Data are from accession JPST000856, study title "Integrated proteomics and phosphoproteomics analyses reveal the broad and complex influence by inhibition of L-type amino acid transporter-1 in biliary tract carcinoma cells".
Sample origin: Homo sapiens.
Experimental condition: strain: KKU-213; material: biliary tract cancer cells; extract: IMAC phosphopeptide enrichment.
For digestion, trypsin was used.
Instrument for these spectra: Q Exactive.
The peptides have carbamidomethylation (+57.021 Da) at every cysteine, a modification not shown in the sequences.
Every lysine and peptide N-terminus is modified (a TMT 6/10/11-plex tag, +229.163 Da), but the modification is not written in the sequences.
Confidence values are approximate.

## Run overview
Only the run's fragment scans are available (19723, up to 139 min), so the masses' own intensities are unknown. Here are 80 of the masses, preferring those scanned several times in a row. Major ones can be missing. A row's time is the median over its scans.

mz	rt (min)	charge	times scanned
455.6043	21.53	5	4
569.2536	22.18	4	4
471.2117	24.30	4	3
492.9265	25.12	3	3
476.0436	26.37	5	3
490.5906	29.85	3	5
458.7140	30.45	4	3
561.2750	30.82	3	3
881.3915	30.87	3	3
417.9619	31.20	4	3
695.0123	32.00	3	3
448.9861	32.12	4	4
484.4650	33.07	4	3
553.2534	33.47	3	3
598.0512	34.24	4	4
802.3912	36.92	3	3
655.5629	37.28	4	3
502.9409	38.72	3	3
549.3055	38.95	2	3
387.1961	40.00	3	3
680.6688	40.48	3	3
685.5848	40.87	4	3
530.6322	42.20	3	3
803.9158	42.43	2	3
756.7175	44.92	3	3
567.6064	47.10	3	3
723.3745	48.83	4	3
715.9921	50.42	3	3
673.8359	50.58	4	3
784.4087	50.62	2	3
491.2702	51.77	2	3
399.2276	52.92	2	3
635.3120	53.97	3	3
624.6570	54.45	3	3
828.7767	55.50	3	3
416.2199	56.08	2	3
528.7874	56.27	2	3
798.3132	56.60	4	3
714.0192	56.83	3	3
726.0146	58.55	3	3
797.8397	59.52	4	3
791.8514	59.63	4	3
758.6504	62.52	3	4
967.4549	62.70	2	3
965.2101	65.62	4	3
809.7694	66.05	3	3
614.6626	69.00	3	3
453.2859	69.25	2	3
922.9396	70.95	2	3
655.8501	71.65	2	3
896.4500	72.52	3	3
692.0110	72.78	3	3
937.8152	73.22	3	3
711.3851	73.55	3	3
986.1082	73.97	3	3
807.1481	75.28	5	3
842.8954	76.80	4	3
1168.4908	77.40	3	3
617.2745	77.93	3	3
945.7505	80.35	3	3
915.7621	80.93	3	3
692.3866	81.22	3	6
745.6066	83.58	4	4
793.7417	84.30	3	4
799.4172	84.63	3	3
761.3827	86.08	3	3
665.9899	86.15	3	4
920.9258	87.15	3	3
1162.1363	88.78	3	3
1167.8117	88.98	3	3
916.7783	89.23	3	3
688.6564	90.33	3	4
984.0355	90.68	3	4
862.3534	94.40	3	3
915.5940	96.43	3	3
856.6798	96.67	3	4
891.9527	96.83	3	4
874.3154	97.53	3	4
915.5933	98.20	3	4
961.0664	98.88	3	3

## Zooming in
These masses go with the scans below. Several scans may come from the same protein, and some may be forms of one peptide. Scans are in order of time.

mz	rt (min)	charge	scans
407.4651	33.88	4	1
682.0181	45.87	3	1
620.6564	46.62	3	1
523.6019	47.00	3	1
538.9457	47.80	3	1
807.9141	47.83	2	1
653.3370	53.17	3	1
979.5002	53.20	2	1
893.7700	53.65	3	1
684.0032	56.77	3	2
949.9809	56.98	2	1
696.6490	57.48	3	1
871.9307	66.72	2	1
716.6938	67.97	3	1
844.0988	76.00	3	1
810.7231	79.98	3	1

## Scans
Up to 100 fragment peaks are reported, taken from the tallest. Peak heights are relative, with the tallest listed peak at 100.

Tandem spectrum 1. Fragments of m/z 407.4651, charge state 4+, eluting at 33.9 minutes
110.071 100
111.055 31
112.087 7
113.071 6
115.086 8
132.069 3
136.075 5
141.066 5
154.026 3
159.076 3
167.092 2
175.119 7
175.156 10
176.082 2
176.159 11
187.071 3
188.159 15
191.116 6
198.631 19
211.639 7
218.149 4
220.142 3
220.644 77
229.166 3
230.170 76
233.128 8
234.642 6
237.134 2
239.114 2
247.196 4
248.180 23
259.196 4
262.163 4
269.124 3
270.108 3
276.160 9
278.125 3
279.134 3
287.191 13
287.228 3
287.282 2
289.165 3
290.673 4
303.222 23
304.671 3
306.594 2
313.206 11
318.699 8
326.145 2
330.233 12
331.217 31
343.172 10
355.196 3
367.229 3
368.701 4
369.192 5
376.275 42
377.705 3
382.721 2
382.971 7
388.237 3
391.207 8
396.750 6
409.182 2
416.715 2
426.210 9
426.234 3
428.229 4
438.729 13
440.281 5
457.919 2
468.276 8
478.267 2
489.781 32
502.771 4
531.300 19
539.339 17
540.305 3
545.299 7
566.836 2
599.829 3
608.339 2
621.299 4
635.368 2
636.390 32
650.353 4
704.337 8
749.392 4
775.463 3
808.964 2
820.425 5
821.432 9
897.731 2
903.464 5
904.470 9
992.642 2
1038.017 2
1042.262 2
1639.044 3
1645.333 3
Candidate: THT[Phospho]GERPYK, near certain
Protein: Zinc finger protein 768 (ZNF768, Q9H5H4) (or a close relative)
Fragment matches: 110.07 imm. H, 112.09 imm. R-NH3, 136.08 imm. Y, 230.17 intact tag, 234.64 b2^2, 276.16 b3-H3PO4^2, 303.22 a1, 304.67 b4-H3PO4^2, 318.70 y3^2, 331.22 b1, 343.17 internal-GER, 369.19 b5-H3PO4^2, 376.28 y1, 382.97 precursor-H3PO4^4, 388.24 y4-NH3^2, 396.75 y4^2, 440.28 a2, 468.28 b2, 489.78 y6^2, 531.30 y7-H3PO4^2, 539.34 y2, 599.83 y8-H3PO4^2, 608.34 b4-H3PO4, 621.30 a3, 636.39 y3, 775.46 y4-NH3

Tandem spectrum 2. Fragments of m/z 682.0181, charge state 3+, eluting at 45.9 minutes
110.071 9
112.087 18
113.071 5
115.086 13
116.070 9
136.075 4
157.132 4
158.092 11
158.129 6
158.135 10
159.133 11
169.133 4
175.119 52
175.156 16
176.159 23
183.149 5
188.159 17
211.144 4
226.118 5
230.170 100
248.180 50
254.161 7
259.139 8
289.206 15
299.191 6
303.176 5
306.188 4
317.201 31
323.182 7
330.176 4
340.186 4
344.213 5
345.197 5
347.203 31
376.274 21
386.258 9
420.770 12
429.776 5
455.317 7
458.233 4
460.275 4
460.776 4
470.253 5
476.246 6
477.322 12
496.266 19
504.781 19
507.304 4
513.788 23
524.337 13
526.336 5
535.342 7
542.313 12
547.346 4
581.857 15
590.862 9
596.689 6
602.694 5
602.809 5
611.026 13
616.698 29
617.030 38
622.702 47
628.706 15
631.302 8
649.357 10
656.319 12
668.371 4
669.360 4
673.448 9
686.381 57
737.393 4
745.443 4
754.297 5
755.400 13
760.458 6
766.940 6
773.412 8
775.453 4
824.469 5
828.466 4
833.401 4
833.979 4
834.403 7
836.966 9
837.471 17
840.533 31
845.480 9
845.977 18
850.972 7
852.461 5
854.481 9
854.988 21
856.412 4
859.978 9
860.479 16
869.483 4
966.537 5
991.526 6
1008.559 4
Candidate: SPKS[Phospho]PRS[Phospho]PLEATR, very likely
Protein: Zinc finger protein 592 (ZNF592, Q92610)
Fragment matches: 112.09 imm. R-NH3, 158.09 y1-NH3, 175.12 y1, 230.17 intact tag, 259.14 y2-NH3, 289.21 a1, 317.20 b1, 330.18 y3-NH3, 340.19 internal-PLE, 347.20 y3, 386.26 b3^2, 420.77 b4-H3PO4^2, 458.23 y4-H2O, 476.25 y4, 504.78 y9-H3PO4^2, 547.35 b6-H3PO4^2, 649.36 precursor-H3PO4^3, 668.37 y6-H2O, 669.36 y6-NH3, 686.38 y6, 755.40 y7-H3PO4, 840.53 b4-H3PO4, 1008.56 y9-H3PO4

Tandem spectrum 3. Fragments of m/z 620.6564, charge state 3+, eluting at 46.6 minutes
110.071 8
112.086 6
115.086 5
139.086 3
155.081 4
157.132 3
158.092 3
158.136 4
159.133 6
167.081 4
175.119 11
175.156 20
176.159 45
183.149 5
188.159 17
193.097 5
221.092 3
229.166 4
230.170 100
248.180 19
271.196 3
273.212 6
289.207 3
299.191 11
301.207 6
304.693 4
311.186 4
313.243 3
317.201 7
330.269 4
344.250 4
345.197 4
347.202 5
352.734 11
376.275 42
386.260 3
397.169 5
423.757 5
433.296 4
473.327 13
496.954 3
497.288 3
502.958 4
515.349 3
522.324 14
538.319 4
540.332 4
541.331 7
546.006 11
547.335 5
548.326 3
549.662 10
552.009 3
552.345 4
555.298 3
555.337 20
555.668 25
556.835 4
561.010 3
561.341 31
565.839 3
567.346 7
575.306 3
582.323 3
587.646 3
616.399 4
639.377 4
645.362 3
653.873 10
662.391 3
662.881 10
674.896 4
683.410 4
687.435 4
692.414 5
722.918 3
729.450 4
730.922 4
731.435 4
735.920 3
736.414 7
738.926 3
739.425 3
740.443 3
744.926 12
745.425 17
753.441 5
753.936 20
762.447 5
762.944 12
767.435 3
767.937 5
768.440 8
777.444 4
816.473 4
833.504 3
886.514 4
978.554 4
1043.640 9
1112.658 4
Candidate: S[Phospho]PRS[Phospho]PLEATRK, very likely
Protein: Zinc finger protein 592 (ZNF592, Q92610)
Fragment matches: 112.09 imm. R-NH3, 230.17 intact tag, 352.73 y4^2, 376.28 y1, 397.17 b1, 515.35 y2-NH3, 522.32 y7^2, 552.35 b3-H3PO4, 556.84 y8-H3PO4^2, 616.40 y3-NH3, 683.41 y10-H3PO4^2, 687.44 y4-NH3, 816.47 y5-NH3, 833.50 y5, 1043.64 y7, 1112.66 y8-H3PO4

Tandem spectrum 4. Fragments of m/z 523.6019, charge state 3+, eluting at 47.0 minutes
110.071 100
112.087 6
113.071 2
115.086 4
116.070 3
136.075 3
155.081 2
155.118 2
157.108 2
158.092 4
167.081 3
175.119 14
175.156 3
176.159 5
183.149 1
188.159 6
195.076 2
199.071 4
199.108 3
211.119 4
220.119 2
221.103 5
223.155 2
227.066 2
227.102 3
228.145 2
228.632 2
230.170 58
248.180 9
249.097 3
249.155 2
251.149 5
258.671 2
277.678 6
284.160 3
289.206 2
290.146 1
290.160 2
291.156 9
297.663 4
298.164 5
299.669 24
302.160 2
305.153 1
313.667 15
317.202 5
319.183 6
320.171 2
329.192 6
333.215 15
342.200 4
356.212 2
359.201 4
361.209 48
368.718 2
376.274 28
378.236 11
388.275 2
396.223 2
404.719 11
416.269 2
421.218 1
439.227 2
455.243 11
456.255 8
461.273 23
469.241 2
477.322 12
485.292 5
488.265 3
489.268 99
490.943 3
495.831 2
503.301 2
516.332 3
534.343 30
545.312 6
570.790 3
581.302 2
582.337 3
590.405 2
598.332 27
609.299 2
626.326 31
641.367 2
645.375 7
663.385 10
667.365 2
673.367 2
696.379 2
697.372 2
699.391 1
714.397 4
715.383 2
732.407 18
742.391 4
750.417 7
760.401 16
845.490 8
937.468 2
Candidate: MQHLS[Phospho]EGTK, near certain
Protein: Acyl-CoA-binding domain-containing protein 5 (ACBD5, Q5T8D3)
Fragment matches: 110.07 imm. H, 223.16 internal-HL-CO, 230.17 intact tag, 251.15 internal-HL, 258.67 y3-H2O^2, 305.15 b3-NH3^2, 313.67 b3^2, 333.22 a1, 361.21 b1, 376.27 y1, 404.72 b5-H3PO4^2, 461.27 a2, 469.24 b6-H3PO4^2, 477.32 y2, 489.27 b2, 490.94 precursor-H3PO4^3, 516.33 y3-H2O, 534.34 y3, 598.33 a3, 609.30 b3-NH3, 626.33 b3, 645.38 y4-H2O, 663.39 y4, 732.41 y5-H3PO4, 845.49 y6-H3PO4, 937.47 b6-H3PO4

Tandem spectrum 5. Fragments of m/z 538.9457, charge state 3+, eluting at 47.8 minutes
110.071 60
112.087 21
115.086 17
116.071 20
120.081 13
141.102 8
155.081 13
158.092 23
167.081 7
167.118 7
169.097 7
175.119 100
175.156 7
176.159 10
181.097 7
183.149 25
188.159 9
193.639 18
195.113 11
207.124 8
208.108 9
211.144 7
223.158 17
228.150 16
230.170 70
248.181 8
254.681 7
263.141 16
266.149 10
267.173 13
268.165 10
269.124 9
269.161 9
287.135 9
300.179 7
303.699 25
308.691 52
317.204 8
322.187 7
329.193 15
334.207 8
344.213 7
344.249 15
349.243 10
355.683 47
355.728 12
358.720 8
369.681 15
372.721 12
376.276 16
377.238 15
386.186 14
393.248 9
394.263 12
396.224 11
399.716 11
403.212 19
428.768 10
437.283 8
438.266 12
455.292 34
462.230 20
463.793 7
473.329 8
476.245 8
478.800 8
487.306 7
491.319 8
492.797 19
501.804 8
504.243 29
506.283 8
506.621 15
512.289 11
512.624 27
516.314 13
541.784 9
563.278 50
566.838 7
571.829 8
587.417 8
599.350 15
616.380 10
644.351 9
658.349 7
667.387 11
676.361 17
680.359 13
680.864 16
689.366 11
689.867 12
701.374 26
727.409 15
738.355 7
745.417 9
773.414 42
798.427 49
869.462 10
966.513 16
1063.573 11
Candidate: FRT[Phospho]QPITSAER, near certain
Protein: Supervillin (SVIL, O95425)
Fragment matches: 112.09 imm. R-NH3, 120.08 imm. F, 158.09 y1-NH3, 175.12 y1, 230.17 intact tag, 267.17 b2^2, 287.14 y2-NH3, 308.69 b3-H3PO4^2, 349.24 a1, 372.72 b4-H3PO4^2, 377.24 b1, 462.23 y4, 506.28 precursor-H3PO4^3, 516.31 b2-NH3, 563.28 y5, 571.83 b8-H3PO4^2, 616.38 b3-H3PO4, 658.35 y6-H2O, 676.36 y6, 773.41 y7

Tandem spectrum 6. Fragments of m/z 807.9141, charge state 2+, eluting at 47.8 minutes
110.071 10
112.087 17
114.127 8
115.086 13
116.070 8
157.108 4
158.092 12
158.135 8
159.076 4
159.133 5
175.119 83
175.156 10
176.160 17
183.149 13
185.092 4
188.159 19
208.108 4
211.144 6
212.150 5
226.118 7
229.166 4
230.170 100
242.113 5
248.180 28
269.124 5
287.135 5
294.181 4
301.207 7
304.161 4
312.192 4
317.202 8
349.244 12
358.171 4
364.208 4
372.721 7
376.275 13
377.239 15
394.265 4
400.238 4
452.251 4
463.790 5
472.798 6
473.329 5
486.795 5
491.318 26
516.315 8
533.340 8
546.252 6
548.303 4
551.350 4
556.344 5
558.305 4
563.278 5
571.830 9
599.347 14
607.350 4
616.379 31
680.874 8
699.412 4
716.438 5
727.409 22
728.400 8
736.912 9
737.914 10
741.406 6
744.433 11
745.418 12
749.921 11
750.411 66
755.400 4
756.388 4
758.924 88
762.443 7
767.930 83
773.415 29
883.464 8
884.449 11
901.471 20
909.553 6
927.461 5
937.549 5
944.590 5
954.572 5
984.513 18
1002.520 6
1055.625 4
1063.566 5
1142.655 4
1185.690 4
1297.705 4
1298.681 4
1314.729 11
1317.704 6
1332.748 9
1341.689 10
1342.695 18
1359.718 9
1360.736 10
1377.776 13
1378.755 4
The same neutral mass as scan 5, in a different charge state and at about the same time. The peaks in common include scan 5's b1, y1, y5 and y7.
Candidate: FRT[Phospho]QPITSAER, near certain
Protein: Supervillin (SVIL, O95425)
Fragment matches: 112.09 imm. R-NH3, 157.11 y1-H2O, 158.09 y1-NH3, 175.12 y1, 230.17 intact tag, 287.14 y2-NH3, 294.18 internal-PIT-H2O, 304.16 y2, 312.19 internal-PIT, 349.24 a1, 358.17 y3-NH3, 377.24 b1, 516.32 b2-NH3, 533.34 b2, 546.25 y5-NH3, 563.28 y5, 571.83 b8-H3PO4^2, 607.35 b9-H3PO4^2, 616.38 b3-H3PO4, 744.43 b4-H3PO4, 755.40 y7-H2O, 756.39 y7-NH3, 758.92 precursor-H3PO4^2, 773.42 y7, 883.46 y8-H2O, 884.45 y8-NH3, 901.47 y8, 954.57 b6-H3PO4, 984.51 y9-H3PO4, 1055.63 b7-H3PO4, 1142.66 b8-H3PO4

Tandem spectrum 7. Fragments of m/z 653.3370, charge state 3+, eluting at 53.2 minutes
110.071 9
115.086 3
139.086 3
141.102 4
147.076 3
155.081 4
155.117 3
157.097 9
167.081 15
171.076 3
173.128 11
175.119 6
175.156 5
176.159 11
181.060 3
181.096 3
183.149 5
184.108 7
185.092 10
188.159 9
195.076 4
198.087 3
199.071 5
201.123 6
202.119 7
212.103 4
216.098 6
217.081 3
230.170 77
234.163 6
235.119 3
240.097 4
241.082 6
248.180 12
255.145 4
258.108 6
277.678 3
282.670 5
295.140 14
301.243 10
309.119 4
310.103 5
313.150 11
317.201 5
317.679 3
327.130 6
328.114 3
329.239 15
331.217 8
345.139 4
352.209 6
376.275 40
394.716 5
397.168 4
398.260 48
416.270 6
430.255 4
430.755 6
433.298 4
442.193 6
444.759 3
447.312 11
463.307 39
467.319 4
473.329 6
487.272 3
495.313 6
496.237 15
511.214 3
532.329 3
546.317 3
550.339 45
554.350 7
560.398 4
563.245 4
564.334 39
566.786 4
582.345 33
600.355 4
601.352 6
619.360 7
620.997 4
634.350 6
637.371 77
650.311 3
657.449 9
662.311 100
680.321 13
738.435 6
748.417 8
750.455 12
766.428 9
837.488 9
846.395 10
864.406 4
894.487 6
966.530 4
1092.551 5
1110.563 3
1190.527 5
Candidate: VS[Phospho]PSPSQESLSSSK, near certain
Protein: WD repeat-containing protein 44 (WDR44, Q5JSH3)
Fragment matches: 157.10 internal-PS-CO, 167.08 internal-PS-H2O, 173.13 internal-SL-CO, 185.09 internal-PS, 198.09 internal-SQ-H2O, 199.07 internal-ES-H2O, 201.12 internal-SL, 216.10 internal-SQ, 217.08 internal-ES, 230.17 intact tag, 240.10 internal-QE-H2O, 258.11 internal-QE, 295.14 internal-PSQ-H2O, 301.24 a1, 313.15 internal-PSQ, 327.13 internal-SQE-H2O, 329.24 b1, 345.14 internal-SQE, 376.28 y1, 398.26 b2-H3PO4, 442.19 internal-PSQE, 463.31 y2, 495.31 b3-H3PO4, 496.24 b2, 532.33 y3-H2O, 550.34 y3, 582.35 b4-H3PO4, 619.36 y4-H2O, 637.37 y4, 662.31 b4-H2O, 680.32 b4, 750.46 y5, 766.43 b6-H3PO4, 837.49 y6, 846.40 b6-H2O, 864.41 b6, 894.49 b7-H3PO4, 966.53 y7, 1110.56 b9-H3PO4, 1190.53 b9-H2O

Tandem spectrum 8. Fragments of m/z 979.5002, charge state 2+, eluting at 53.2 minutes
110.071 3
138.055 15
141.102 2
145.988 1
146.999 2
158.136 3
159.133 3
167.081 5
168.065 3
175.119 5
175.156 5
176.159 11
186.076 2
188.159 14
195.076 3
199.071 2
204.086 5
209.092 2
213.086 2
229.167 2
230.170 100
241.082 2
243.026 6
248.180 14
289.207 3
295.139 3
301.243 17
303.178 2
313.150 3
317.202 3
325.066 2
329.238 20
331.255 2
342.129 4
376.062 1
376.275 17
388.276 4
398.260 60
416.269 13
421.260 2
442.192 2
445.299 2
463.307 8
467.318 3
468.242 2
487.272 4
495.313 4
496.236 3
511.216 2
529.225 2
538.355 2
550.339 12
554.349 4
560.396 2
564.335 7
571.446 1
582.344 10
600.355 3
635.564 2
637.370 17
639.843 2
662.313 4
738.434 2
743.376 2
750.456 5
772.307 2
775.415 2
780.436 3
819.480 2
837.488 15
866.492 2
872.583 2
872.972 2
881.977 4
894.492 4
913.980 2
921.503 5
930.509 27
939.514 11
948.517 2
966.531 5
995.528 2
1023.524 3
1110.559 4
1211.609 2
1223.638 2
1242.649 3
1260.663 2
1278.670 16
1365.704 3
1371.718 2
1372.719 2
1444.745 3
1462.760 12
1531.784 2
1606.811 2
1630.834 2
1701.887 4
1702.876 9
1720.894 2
The same neutral mass as scan 7, in a different charge state and at about the same time. Shared peaks include that scan's b2, y1, y2, y3, y4, y5, y6 and y7.
Candidate: VS[Phospho]PSPSQESLSSSK, near certain
Protein: WD repeat-containing protein 44 (WDR44, Q5JSH3)
Fragment matches: 230.17 intact tag, 295.14 internal-PSQ-H2O, 301.24 a1, 313.15 internal-PSQ, 329.24 b1, 376.28 y1, 398.26 b2-H3PO4, 442.19 internal-PSQE, 445.30 y2-H2O, 463.31 y2, 468.24 a2, 495.31 b3-H3PO4, 496.24 b2, 529.23 internal-PSQES, 550.34 y3, 582.34 b4-H3PO4, 637.37 y4, 639.84 y10^2, 662.31 b4-H2O, 750.46 y5, 819.48 y6-H2O, 837.49 y6, 894.49 b7-H3PO4, 930.51 precursor-H3PO4^2, 948.52 y7-H2O, 966.53 y7, 1023.52 b8-H3PO4, 1110.56 b9-H3PO4, 1223.64 b10-H3PO4, 1260.66 y10-H2O, 1278.67 y10, 1365.70 y11, 1444.75 y12-H2O, 1462.76 y12, 1531.78 y13-H3PO4

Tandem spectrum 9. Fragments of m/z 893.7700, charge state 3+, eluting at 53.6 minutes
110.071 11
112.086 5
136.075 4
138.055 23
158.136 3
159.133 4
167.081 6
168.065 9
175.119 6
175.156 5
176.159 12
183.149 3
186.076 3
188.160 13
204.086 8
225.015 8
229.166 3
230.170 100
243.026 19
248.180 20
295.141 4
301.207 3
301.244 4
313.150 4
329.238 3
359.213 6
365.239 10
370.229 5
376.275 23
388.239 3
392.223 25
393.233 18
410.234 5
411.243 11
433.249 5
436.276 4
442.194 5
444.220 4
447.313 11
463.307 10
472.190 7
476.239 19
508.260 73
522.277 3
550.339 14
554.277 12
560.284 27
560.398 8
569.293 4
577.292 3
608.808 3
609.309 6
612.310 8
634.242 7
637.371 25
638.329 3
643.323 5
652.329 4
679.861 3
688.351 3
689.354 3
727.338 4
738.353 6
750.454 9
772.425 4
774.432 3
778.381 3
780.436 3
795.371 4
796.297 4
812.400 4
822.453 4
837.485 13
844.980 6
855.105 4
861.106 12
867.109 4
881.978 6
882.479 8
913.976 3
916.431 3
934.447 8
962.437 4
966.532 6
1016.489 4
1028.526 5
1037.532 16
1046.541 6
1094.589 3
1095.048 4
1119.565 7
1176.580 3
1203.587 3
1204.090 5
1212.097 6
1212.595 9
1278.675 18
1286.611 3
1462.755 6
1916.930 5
Compared with scan 7, the neutral mass is about 721.30 Da heavier. Recurring here: that scan's y1, y2, y3, y4, y5, y6 and y7.
Candidate: YN[Deamidated]T[Phospho]EGRVSPSPSQESLSSSK, very likely
Protein: WD repeat-containing protein 44 (WDR44, Q5JSH3)
Fragment matches: 112.09 imm. R-NH3, 136.08 imm. Y, 230.17 intact tag, 295.14 internal-PSQ-H2O, 313.15 internal-PSQ, 365.24 a1, 376.28 y1, 393.23 b1, 442.19 internal-PSQE, 463.31 y2, 508.26 b2, 550.34 y3, 560.28 b8-H3PO4^2, 608.81 b9-H3PO4^2, 637.37 y4, 652.33 b10-H3PO4^2, 750.45 y5, 837.49 y6, 861.11 precursor-H3PO4^3, 916.43 b15-H3PO4^2, 966.53 y7, 1016.49 b17-H3PO4^2, 1037.53 y18-H3PO4^2, 1094.59 y8, 1095.05 y19-H3PO4^2, 1119.57 b8-H3PO4, 1278.68 y10, 1462.76 y12

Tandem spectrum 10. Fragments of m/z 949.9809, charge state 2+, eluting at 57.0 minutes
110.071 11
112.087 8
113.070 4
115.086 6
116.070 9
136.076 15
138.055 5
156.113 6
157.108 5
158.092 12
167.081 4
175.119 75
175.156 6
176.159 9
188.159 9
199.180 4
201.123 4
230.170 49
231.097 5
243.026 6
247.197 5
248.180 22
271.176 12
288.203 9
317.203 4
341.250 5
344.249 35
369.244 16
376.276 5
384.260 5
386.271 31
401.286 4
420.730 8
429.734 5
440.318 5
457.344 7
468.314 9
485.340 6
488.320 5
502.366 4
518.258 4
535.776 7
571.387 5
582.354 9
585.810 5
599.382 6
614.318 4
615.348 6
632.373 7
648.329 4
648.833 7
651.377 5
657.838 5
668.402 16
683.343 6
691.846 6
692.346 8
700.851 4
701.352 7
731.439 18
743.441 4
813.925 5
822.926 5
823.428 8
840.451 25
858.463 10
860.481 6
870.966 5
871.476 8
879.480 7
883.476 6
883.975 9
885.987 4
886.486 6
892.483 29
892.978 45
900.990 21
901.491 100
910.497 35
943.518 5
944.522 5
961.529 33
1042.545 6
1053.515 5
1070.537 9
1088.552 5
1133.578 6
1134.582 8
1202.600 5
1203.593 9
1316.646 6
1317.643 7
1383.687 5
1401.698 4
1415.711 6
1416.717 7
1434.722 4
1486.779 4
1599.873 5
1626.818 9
Candidate: RVNS[Phospho]GDTEVGSSLLR, near certain
Protein: E3 ubiquitin-protein ligase MYCBP2 (MYCBP2, O75592)
Fragment matches: 112.09 imm. R-NH3, 157.11 y1-H2O, 158.09 y1-NH3, 175.12 y1, 230.17 intact tag, 271.18 y2-NH3, 288.20 y2, 384.26 y3-NH3, 386.27 b1, 401.29 y3, 457.34 a2, 468.31 b2-NH3, 485.34 b2, 488.32 y4, 535.78 b8-H3PO4^2, 571.39 a3, 582.35 b3-NH3, 599.38 b3, 615.35 y6-NH3, 632.37 y6, 668.40 b4-H3PO4, 700.85 b12-H3PO4^2, 701.35 b12-H3PO4^2 iso1, 731.44 y7, 840.45 b6-H3PO4, 860.48 y8, 900.99 precursor-H3PO4^2, 943.52 y9-H2O, 944.52 y9-H2O iso1, 961.53 y9, 1070.54 b8-H3PO4, 1133.58 y11, 1134.58 y11 iso1, 1202.60 y12-H3PO4, 1316.65 y13-H3PO4, 1317.64 y13-H3PO4 iso1, 1415.71 y14-H3PO4, 1416.72 y14-H3PO4 iso1

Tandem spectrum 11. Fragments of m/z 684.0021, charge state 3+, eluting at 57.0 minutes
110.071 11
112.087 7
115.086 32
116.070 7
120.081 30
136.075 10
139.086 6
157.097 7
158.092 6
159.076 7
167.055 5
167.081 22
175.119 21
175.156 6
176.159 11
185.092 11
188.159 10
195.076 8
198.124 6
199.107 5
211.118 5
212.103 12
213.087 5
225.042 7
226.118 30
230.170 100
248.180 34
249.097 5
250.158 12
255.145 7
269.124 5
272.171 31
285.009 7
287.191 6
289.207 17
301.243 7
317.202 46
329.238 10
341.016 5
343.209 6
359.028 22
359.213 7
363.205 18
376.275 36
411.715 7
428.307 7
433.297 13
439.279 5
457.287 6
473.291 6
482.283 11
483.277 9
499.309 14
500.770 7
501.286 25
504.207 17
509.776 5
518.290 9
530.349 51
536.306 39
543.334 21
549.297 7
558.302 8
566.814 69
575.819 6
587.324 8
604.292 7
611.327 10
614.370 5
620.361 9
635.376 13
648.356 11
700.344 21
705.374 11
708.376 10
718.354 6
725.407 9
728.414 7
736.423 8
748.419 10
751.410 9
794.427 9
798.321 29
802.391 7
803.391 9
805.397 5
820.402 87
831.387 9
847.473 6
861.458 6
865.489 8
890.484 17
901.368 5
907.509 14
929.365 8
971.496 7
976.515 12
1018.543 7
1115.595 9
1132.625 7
Candidate: SPSFGDPQLS[Phospho]PEARPR, near certain
Protein: a variant or close relative of Supervillin (SVIL, O95425)
Fragment matches: 112.09 imm. R-NH3, 120.08 imm. F, 158.09 y1-NH3, 175.12 y1, 230.17 intact tag, 250.16 y4^2, 255.15 y2-NH3, 272.17 y2, 289.21 a1, 317.20 b1, 363.21 y6^2, 473.29 a3, 482.28 y4-NH3, 483.28 b3-H2O, 499.31 y4, 501.29 b3, 504.21 internal-PSFGD, 518.29 y9-H3PO4^2, 566.81 y10-H3PO4^2, 611.33 y5-NH3, 620.36 a4, 648.36 b4, 705.37 b5, 708.38 y6-NH3, 725.41 y6, 794.43 y7-H3PO4, 802.39 b6-H2O, 820.40 b6, 907.51 y8-H3PO4, 1132.63 y10-H3PO4

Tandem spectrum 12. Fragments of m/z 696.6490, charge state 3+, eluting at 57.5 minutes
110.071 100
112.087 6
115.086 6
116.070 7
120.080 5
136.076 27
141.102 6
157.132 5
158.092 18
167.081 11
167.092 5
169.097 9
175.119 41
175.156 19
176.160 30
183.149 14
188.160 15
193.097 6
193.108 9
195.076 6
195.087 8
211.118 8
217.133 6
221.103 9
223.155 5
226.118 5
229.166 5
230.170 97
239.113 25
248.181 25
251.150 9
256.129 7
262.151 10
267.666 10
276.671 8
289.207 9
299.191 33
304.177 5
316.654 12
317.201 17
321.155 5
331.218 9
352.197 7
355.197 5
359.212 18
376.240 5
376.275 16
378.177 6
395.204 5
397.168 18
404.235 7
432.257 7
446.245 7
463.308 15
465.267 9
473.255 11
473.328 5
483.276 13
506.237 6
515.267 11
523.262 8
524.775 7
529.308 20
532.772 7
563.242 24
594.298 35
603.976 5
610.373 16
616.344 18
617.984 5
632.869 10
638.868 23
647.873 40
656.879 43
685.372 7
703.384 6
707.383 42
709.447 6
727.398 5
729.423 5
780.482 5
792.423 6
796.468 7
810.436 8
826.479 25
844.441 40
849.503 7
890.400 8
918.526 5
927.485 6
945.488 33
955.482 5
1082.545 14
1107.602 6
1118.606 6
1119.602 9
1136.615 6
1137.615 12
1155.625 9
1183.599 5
Candidate: S[Phospho]PSPFT[Phospho]HTHLAQGYR, very likely; or SPS[Phospho]PFT[Phospho]HTHLAQGYR, long shot; or S[Phospho]PS[Phospho]PFTHTHLAQGYR, long shot
Protein: Breast cancer type 1 susceptibility protein (BRCA1, P38398)
Fragment matches, assuming the first: 110.07 imm. H, 112.09 imm. R-NH3, 120.08 imm. F, 136.08 imm. Y, 158.09 y1-NH3, 175.12 y1, 230.17 intact tag, 321.16 y2-NH3, 352.20 internal-THL, 378.18 y3-NH3, 395.20 y3, 397.17 b1, 483.28 b3-H3PO4, 506.24 y4-NH3, 523.26 y4, 532.77 y9-H2O^2, 563.24 b3-H2O, 594.30 y5, 707.38 y6, 727.40 b5-H3PO4, 844.44 y7, 927.49 y8-H2O, 945.49 y8, 1082.55 y9

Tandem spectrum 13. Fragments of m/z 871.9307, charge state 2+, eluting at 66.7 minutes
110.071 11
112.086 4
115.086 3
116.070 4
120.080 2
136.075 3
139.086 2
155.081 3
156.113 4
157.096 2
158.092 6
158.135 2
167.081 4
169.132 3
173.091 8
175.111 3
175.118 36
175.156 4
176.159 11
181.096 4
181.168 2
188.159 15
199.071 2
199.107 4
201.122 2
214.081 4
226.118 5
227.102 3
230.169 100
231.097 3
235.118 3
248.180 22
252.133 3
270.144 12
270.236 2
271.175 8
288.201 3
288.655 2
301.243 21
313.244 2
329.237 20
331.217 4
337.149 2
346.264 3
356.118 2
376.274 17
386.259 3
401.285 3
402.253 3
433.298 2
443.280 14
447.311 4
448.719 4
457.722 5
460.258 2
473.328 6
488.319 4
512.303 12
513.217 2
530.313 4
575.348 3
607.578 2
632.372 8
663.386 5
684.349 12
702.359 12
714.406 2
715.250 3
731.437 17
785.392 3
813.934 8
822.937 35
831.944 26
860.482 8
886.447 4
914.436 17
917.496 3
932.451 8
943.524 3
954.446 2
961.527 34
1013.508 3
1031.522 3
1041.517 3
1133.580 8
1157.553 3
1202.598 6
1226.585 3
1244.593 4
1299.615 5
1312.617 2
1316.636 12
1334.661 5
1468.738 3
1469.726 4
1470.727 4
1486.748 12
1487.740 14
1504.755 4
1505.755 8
Relative to scan 10, the neutral mass is about 156.10 Da lighter. Shared peaks include that scan's y2, y3, y4, y6, y7, y8, y9 and y11. Shifted by that mass: scan 10's b2 to 329.24 (b1 here), b3 to 443.28 (b2 here).
Candidate: VNS[Phospho]GDTEVGSSLLR, near certain
Protein: E3 ubiquitin-protein ligase MYCBP2 (MYCBP2, O75592)
Fragment matches: 112.09 imm. R-NH3, 158.09 y1-NH3, 175.12 y1, 230.17 intact tag, 271.18 y2-NH3, 288.20 y2, 301.24 a1, 329.24 b1, 401.29 y3, 443.28 b2, 488.32 y4, 512.30 b3-H3PO4, 575.35 y5, 632.37 y6, 684.35 b5-H3PO4, 714.41 y7-NH3, 731.44 y7, 785.39 b6-H3PO4, 822.94 precursor-H3PO4^2, 860.48 y8, 914.44 b7-H3PO4, 943.52 y9-H2O, 961.53 y9, 1013.51 b8-H3PO4, 1133.58 y11, 1157.55 b10-H3PO4, 1202.60 y12-H3PO4, 1244.59 b11-H3PO4, 1316.64 y13-H3PO4

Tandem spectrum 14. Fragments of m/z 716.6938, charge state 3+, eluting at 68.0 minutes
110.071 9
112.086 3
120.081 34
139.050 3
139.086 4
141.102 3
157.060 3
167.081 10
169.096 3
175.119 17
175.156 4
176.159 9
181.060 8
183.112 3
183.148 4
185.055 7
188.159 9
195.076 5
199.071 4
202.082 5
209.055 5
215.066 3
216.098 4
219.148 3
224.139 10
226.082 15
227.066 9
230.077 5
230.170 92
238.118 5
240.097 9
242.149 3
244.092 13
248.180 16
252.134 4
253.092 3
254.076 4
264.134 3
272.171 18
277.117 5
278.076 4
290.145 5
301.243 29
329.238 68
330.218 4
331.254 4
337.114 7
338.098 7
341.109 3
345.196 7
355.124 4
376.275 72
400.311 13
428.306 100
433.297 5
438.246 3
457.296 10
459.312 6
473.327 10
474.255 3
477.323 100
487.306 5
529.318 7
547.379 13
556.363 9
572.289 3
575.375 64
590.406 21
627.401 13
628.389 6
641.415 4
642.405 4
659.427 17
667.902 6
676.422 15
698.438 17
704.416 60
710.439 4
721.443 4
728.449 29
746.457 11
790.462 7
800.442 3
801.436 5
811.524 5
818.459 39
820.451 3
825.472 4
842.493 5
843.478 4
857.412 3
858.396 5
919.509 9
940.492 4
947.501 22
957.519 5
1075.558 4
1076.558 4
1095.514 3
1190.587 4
Candidate: VVFENEQDNSS[Phospho]LTK, very likely
Protein: Bridge-like lipid transfer protein family member 1 (BLTP1, Q2LD37)
Fragment matches: 120.08 imm. F, 202.08 internal-NS, 216.10 internal-EN-CO, 226.08 internal-EN-H2O, 230.08 internal-DN, 230.17 intact tag, 244.09 internal-EN, 277.12 internal-FE, 301.24 a1, 329.24 b1, 330.22 y4-H3PO4^2, 376.28 y1, 400.31 a2, 428.31 b2, 459.31 y2-H2O, 477.32 y2, 547.38 a3, 575.38 b3, 590.41 y3, 659.43 y4-H3PO4, 676.42 a4, 704.42 b4, 746.46 y5-H3PO4, 790.46 a5, 800.44 b5-H2O, 801.44 b5-NH3, 818.46 b5, 919.51 a6, 947.50 b6, 1075.56 b7, 1076.56 b7 iso1, 1190.59 b8

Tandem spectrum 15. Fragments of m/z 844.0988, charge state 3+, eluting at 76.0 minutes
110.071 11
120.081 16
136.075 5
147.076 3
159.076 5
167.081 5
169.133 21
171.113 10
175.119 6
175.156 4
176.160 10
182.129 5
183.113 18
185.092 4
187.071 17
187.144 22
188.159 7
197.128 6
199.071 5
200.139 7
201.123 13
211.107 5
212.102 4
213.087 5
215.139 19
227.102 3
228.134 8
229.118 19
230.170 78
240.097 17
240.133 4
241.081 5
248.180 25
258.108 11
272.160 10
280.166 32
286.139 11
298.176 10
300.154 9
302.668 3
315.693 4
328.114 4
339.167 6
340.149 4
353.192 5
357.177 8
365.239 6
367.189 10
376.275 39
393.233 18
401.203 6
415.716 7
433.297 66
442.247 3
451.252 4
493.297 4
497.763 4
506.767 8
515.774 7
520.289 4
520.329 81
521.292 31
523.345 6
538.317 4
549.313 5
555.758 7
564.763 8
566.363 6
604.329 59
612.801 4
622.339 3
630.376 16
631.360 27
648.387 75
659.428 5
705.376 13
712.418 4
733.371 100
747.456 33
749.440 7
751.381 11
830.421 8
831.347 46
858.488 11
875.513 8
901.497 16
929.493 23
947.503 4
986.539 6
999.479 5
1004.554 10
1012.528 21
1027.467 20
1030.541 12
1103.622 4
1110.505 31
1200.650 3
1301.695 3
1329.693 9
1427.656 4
Candidate: YQTQ[Deamidated]PVT[Phospho]LGEVEQVQSGK, very likely
Protein: Supervillin (SVIL, O95425)
Fragment matches: 136.08 imm. Y, 159.08 internal-GE-CO, 169.13 internal-PV-CO, 171.11 internal-LG, 187.07 internal-GE, 197.13 internal-PV, 200.14 internal-QV-CO, 201.12 internal-EV-CO, 211.11 internal-EV-H2O, 227.10 internal-Q[Deamidated]P, 228.13 internal-QV, 229.12 internal-EV, 230.17 intact tag, 240.10 internal-EQ-H2O, 258.11 internal-EQ, 286.14 internal-GEV, 300.15 internal-LGE, 315.69 y4-H2O^2, 339.17 internal-VEQ-H2O, 357.18 internal-VEQ, 365.24 a1, 376.28 y1, 393.23 b1, 433.30 y2, 493.30 a2, 520.33 y3, 521.29 b2, 604.33 b3-H2O, 622.34 b3, 630.38 y4-H2O, 631.36 y4-NH3, 648.39 y4, 733.37 b4-H2O, 747.46 y5, 751.38 b4, 830.42 b5-H2O, 858.49 y6-NH3, 875.51 y6, 929.49 b6-H2O, 947.50 b6, 986.54 y7-H2O, 1004.55 y7, 1030.54 b7-H3PO4, 1103.62 y8, 1110.51 b7-H2O, 1200.65 b9-H3PO4, 1329.69 b10-H3PO4, 1427.66 b10

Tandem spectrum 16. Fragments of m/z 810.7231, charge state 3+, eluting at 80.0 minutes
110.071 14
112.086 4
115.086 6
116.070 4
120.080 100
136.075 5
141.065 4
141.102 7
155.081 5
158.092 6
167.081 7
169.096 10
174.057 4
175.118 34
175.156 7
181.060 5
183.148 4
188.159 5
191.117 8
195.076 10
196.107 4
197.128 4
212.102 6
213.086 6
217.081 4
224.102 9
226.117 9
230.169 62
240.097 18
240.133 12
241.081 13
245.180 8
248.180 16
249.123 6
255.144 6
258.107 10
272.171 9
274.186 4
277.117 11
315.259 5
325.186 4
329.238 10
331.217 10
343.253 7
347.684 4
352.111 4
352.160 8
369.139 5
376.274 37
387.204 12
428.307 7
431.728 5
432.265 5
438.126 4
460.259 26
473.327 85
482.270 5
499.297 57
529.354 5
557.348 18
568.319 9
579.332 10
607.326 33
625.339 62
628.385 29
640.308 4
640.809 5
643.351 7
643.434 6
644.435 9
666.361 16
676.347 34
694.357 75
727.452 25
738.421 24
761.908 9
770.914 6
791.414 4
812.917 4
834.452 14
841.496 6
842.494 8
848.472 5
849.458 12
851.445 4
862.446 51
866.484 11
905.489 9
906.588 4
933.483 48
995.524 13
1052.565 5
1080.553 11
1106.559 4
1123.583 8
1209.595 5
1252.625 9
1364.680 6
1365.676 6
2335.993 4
Candidate: TEFSPAAFEQEQLGS[Phospho]PQVR, near certain
Protein: Mastermind-like protein 1 (MAML1, Q92585)
Fragment matches: 112.09 imm. R-NH3, 120.08 imm. F, 141.10 internal-PA-CO, 158.09 y1-NH3, 169.10 internal-PA, 175.12 y1, 226.12 internal-PQ, 230.17 intact tag, 240.10 internal-EQ-H2O, 240.13 internal-PAA, 249.12 internal-EF-CO, 258.11 internal-EQ, 274.19 y2, 277.12 internal-EF, 325.19 internal-PQV, 331.22 b1, 387.20 internal-PAAF, 432.27 a2, 460.26 b2, 482.27 y4-NH3, 499.30 y4, 568.32 y5-H3PO4, 579.33 a3, 607.33 b3, 625.34 y6-H3PO4, 666.36 a4, 676.35 b4-H2O, 694.36 b4, 738.42 y7-H3PO4, 791.41 b5, 834.45 a6, 862.45 b6, 866.48 y8-H3PO4, 905.49 a7, 933.48 b7, 995.52 y9-H3PO4, 1080.55 b8, 1123.58 y10-H3PO4, 1209.60 b9, 1252.63 y11-H3PO4

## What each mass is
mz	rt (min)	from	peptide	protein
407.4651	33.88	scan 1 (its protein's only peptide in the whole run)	THT[Phospho]GERPYK	ZNF768 (or a close relative) (rests on one peptide)
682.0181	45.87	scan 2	SPKS[Phospho]PRS[Phospho]PLEATR	ZNF592
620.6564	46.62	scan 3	S[Phospho]PRS[Phospho]PLEATRK	ZNF592
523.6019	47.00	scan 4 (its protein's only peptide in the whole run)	MQHLS[Phospho]EGTK	ACBD5 (rests on one peptide)
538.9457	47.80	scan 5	FRT[Phospho]QPITSAER	SVIL
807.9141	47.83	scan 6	FRT[Phospho]QPITSAER	SVIL
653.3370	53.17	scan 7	VS[Phospho]PSPSQESLSSSK	WDR44
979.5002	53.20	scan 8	VS[Phospho]PSPSQESLSSSK	WDR44
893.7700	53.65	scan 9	YN[Deamidated]T[Phospho]EGRVSPSPSQESLSSSK	WDR44
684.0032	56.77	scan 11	SPSFGDPQLS[Phospho]PEARPR	a variant or close relative of SVIL
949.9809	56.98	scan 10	RVNS[Phospho]GDTEVGSSLLR	MYCBP2
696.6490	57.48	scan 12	S[Phospho]PSPFT[Phospho]HTHLAQGYR (site uncertain)	BRCA1
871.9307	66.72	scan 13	VNS[Phospho]GDTEVGSSLLR	MYCBP2
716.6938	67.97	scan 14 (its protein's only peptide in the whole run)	VVFENEQDNSS[Phospho]LTK	BLTP1 (rests on one peptide)
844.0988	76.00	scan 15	YQTQ[Deamidated]PVT[Phospho]LGEVEQVQSGK	SVIL
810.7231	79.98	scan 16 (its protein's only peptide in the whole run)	TEFSPAAFEQEQLGS[Phospho]PQVR	MAML1 (rests on one peptide)

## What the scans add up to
- Scans 2 and 3: 2 peptides of Zinc finger protein 592 (ZNF592, Q92610). These scans cover residues 328-341 of its 1267 residues.
- Scans 5, 6, 11 and 15: 3 peptides of Supervillin (SVIL, O95425) or of its close relatives.
- Scans 7, 8 and 9: 2 peptides of WD repeat-containing protein 44 (WDR44, Q5JSH3). These scans cover residues 554-573 of its 913 residues.
- Scans 10 and 13: 2 peptides of E3 ubiquitin-protein ligase MYCBP2 (MYCBP2, O75592). These scans cover residues 3502-3516 of its 4678 residues.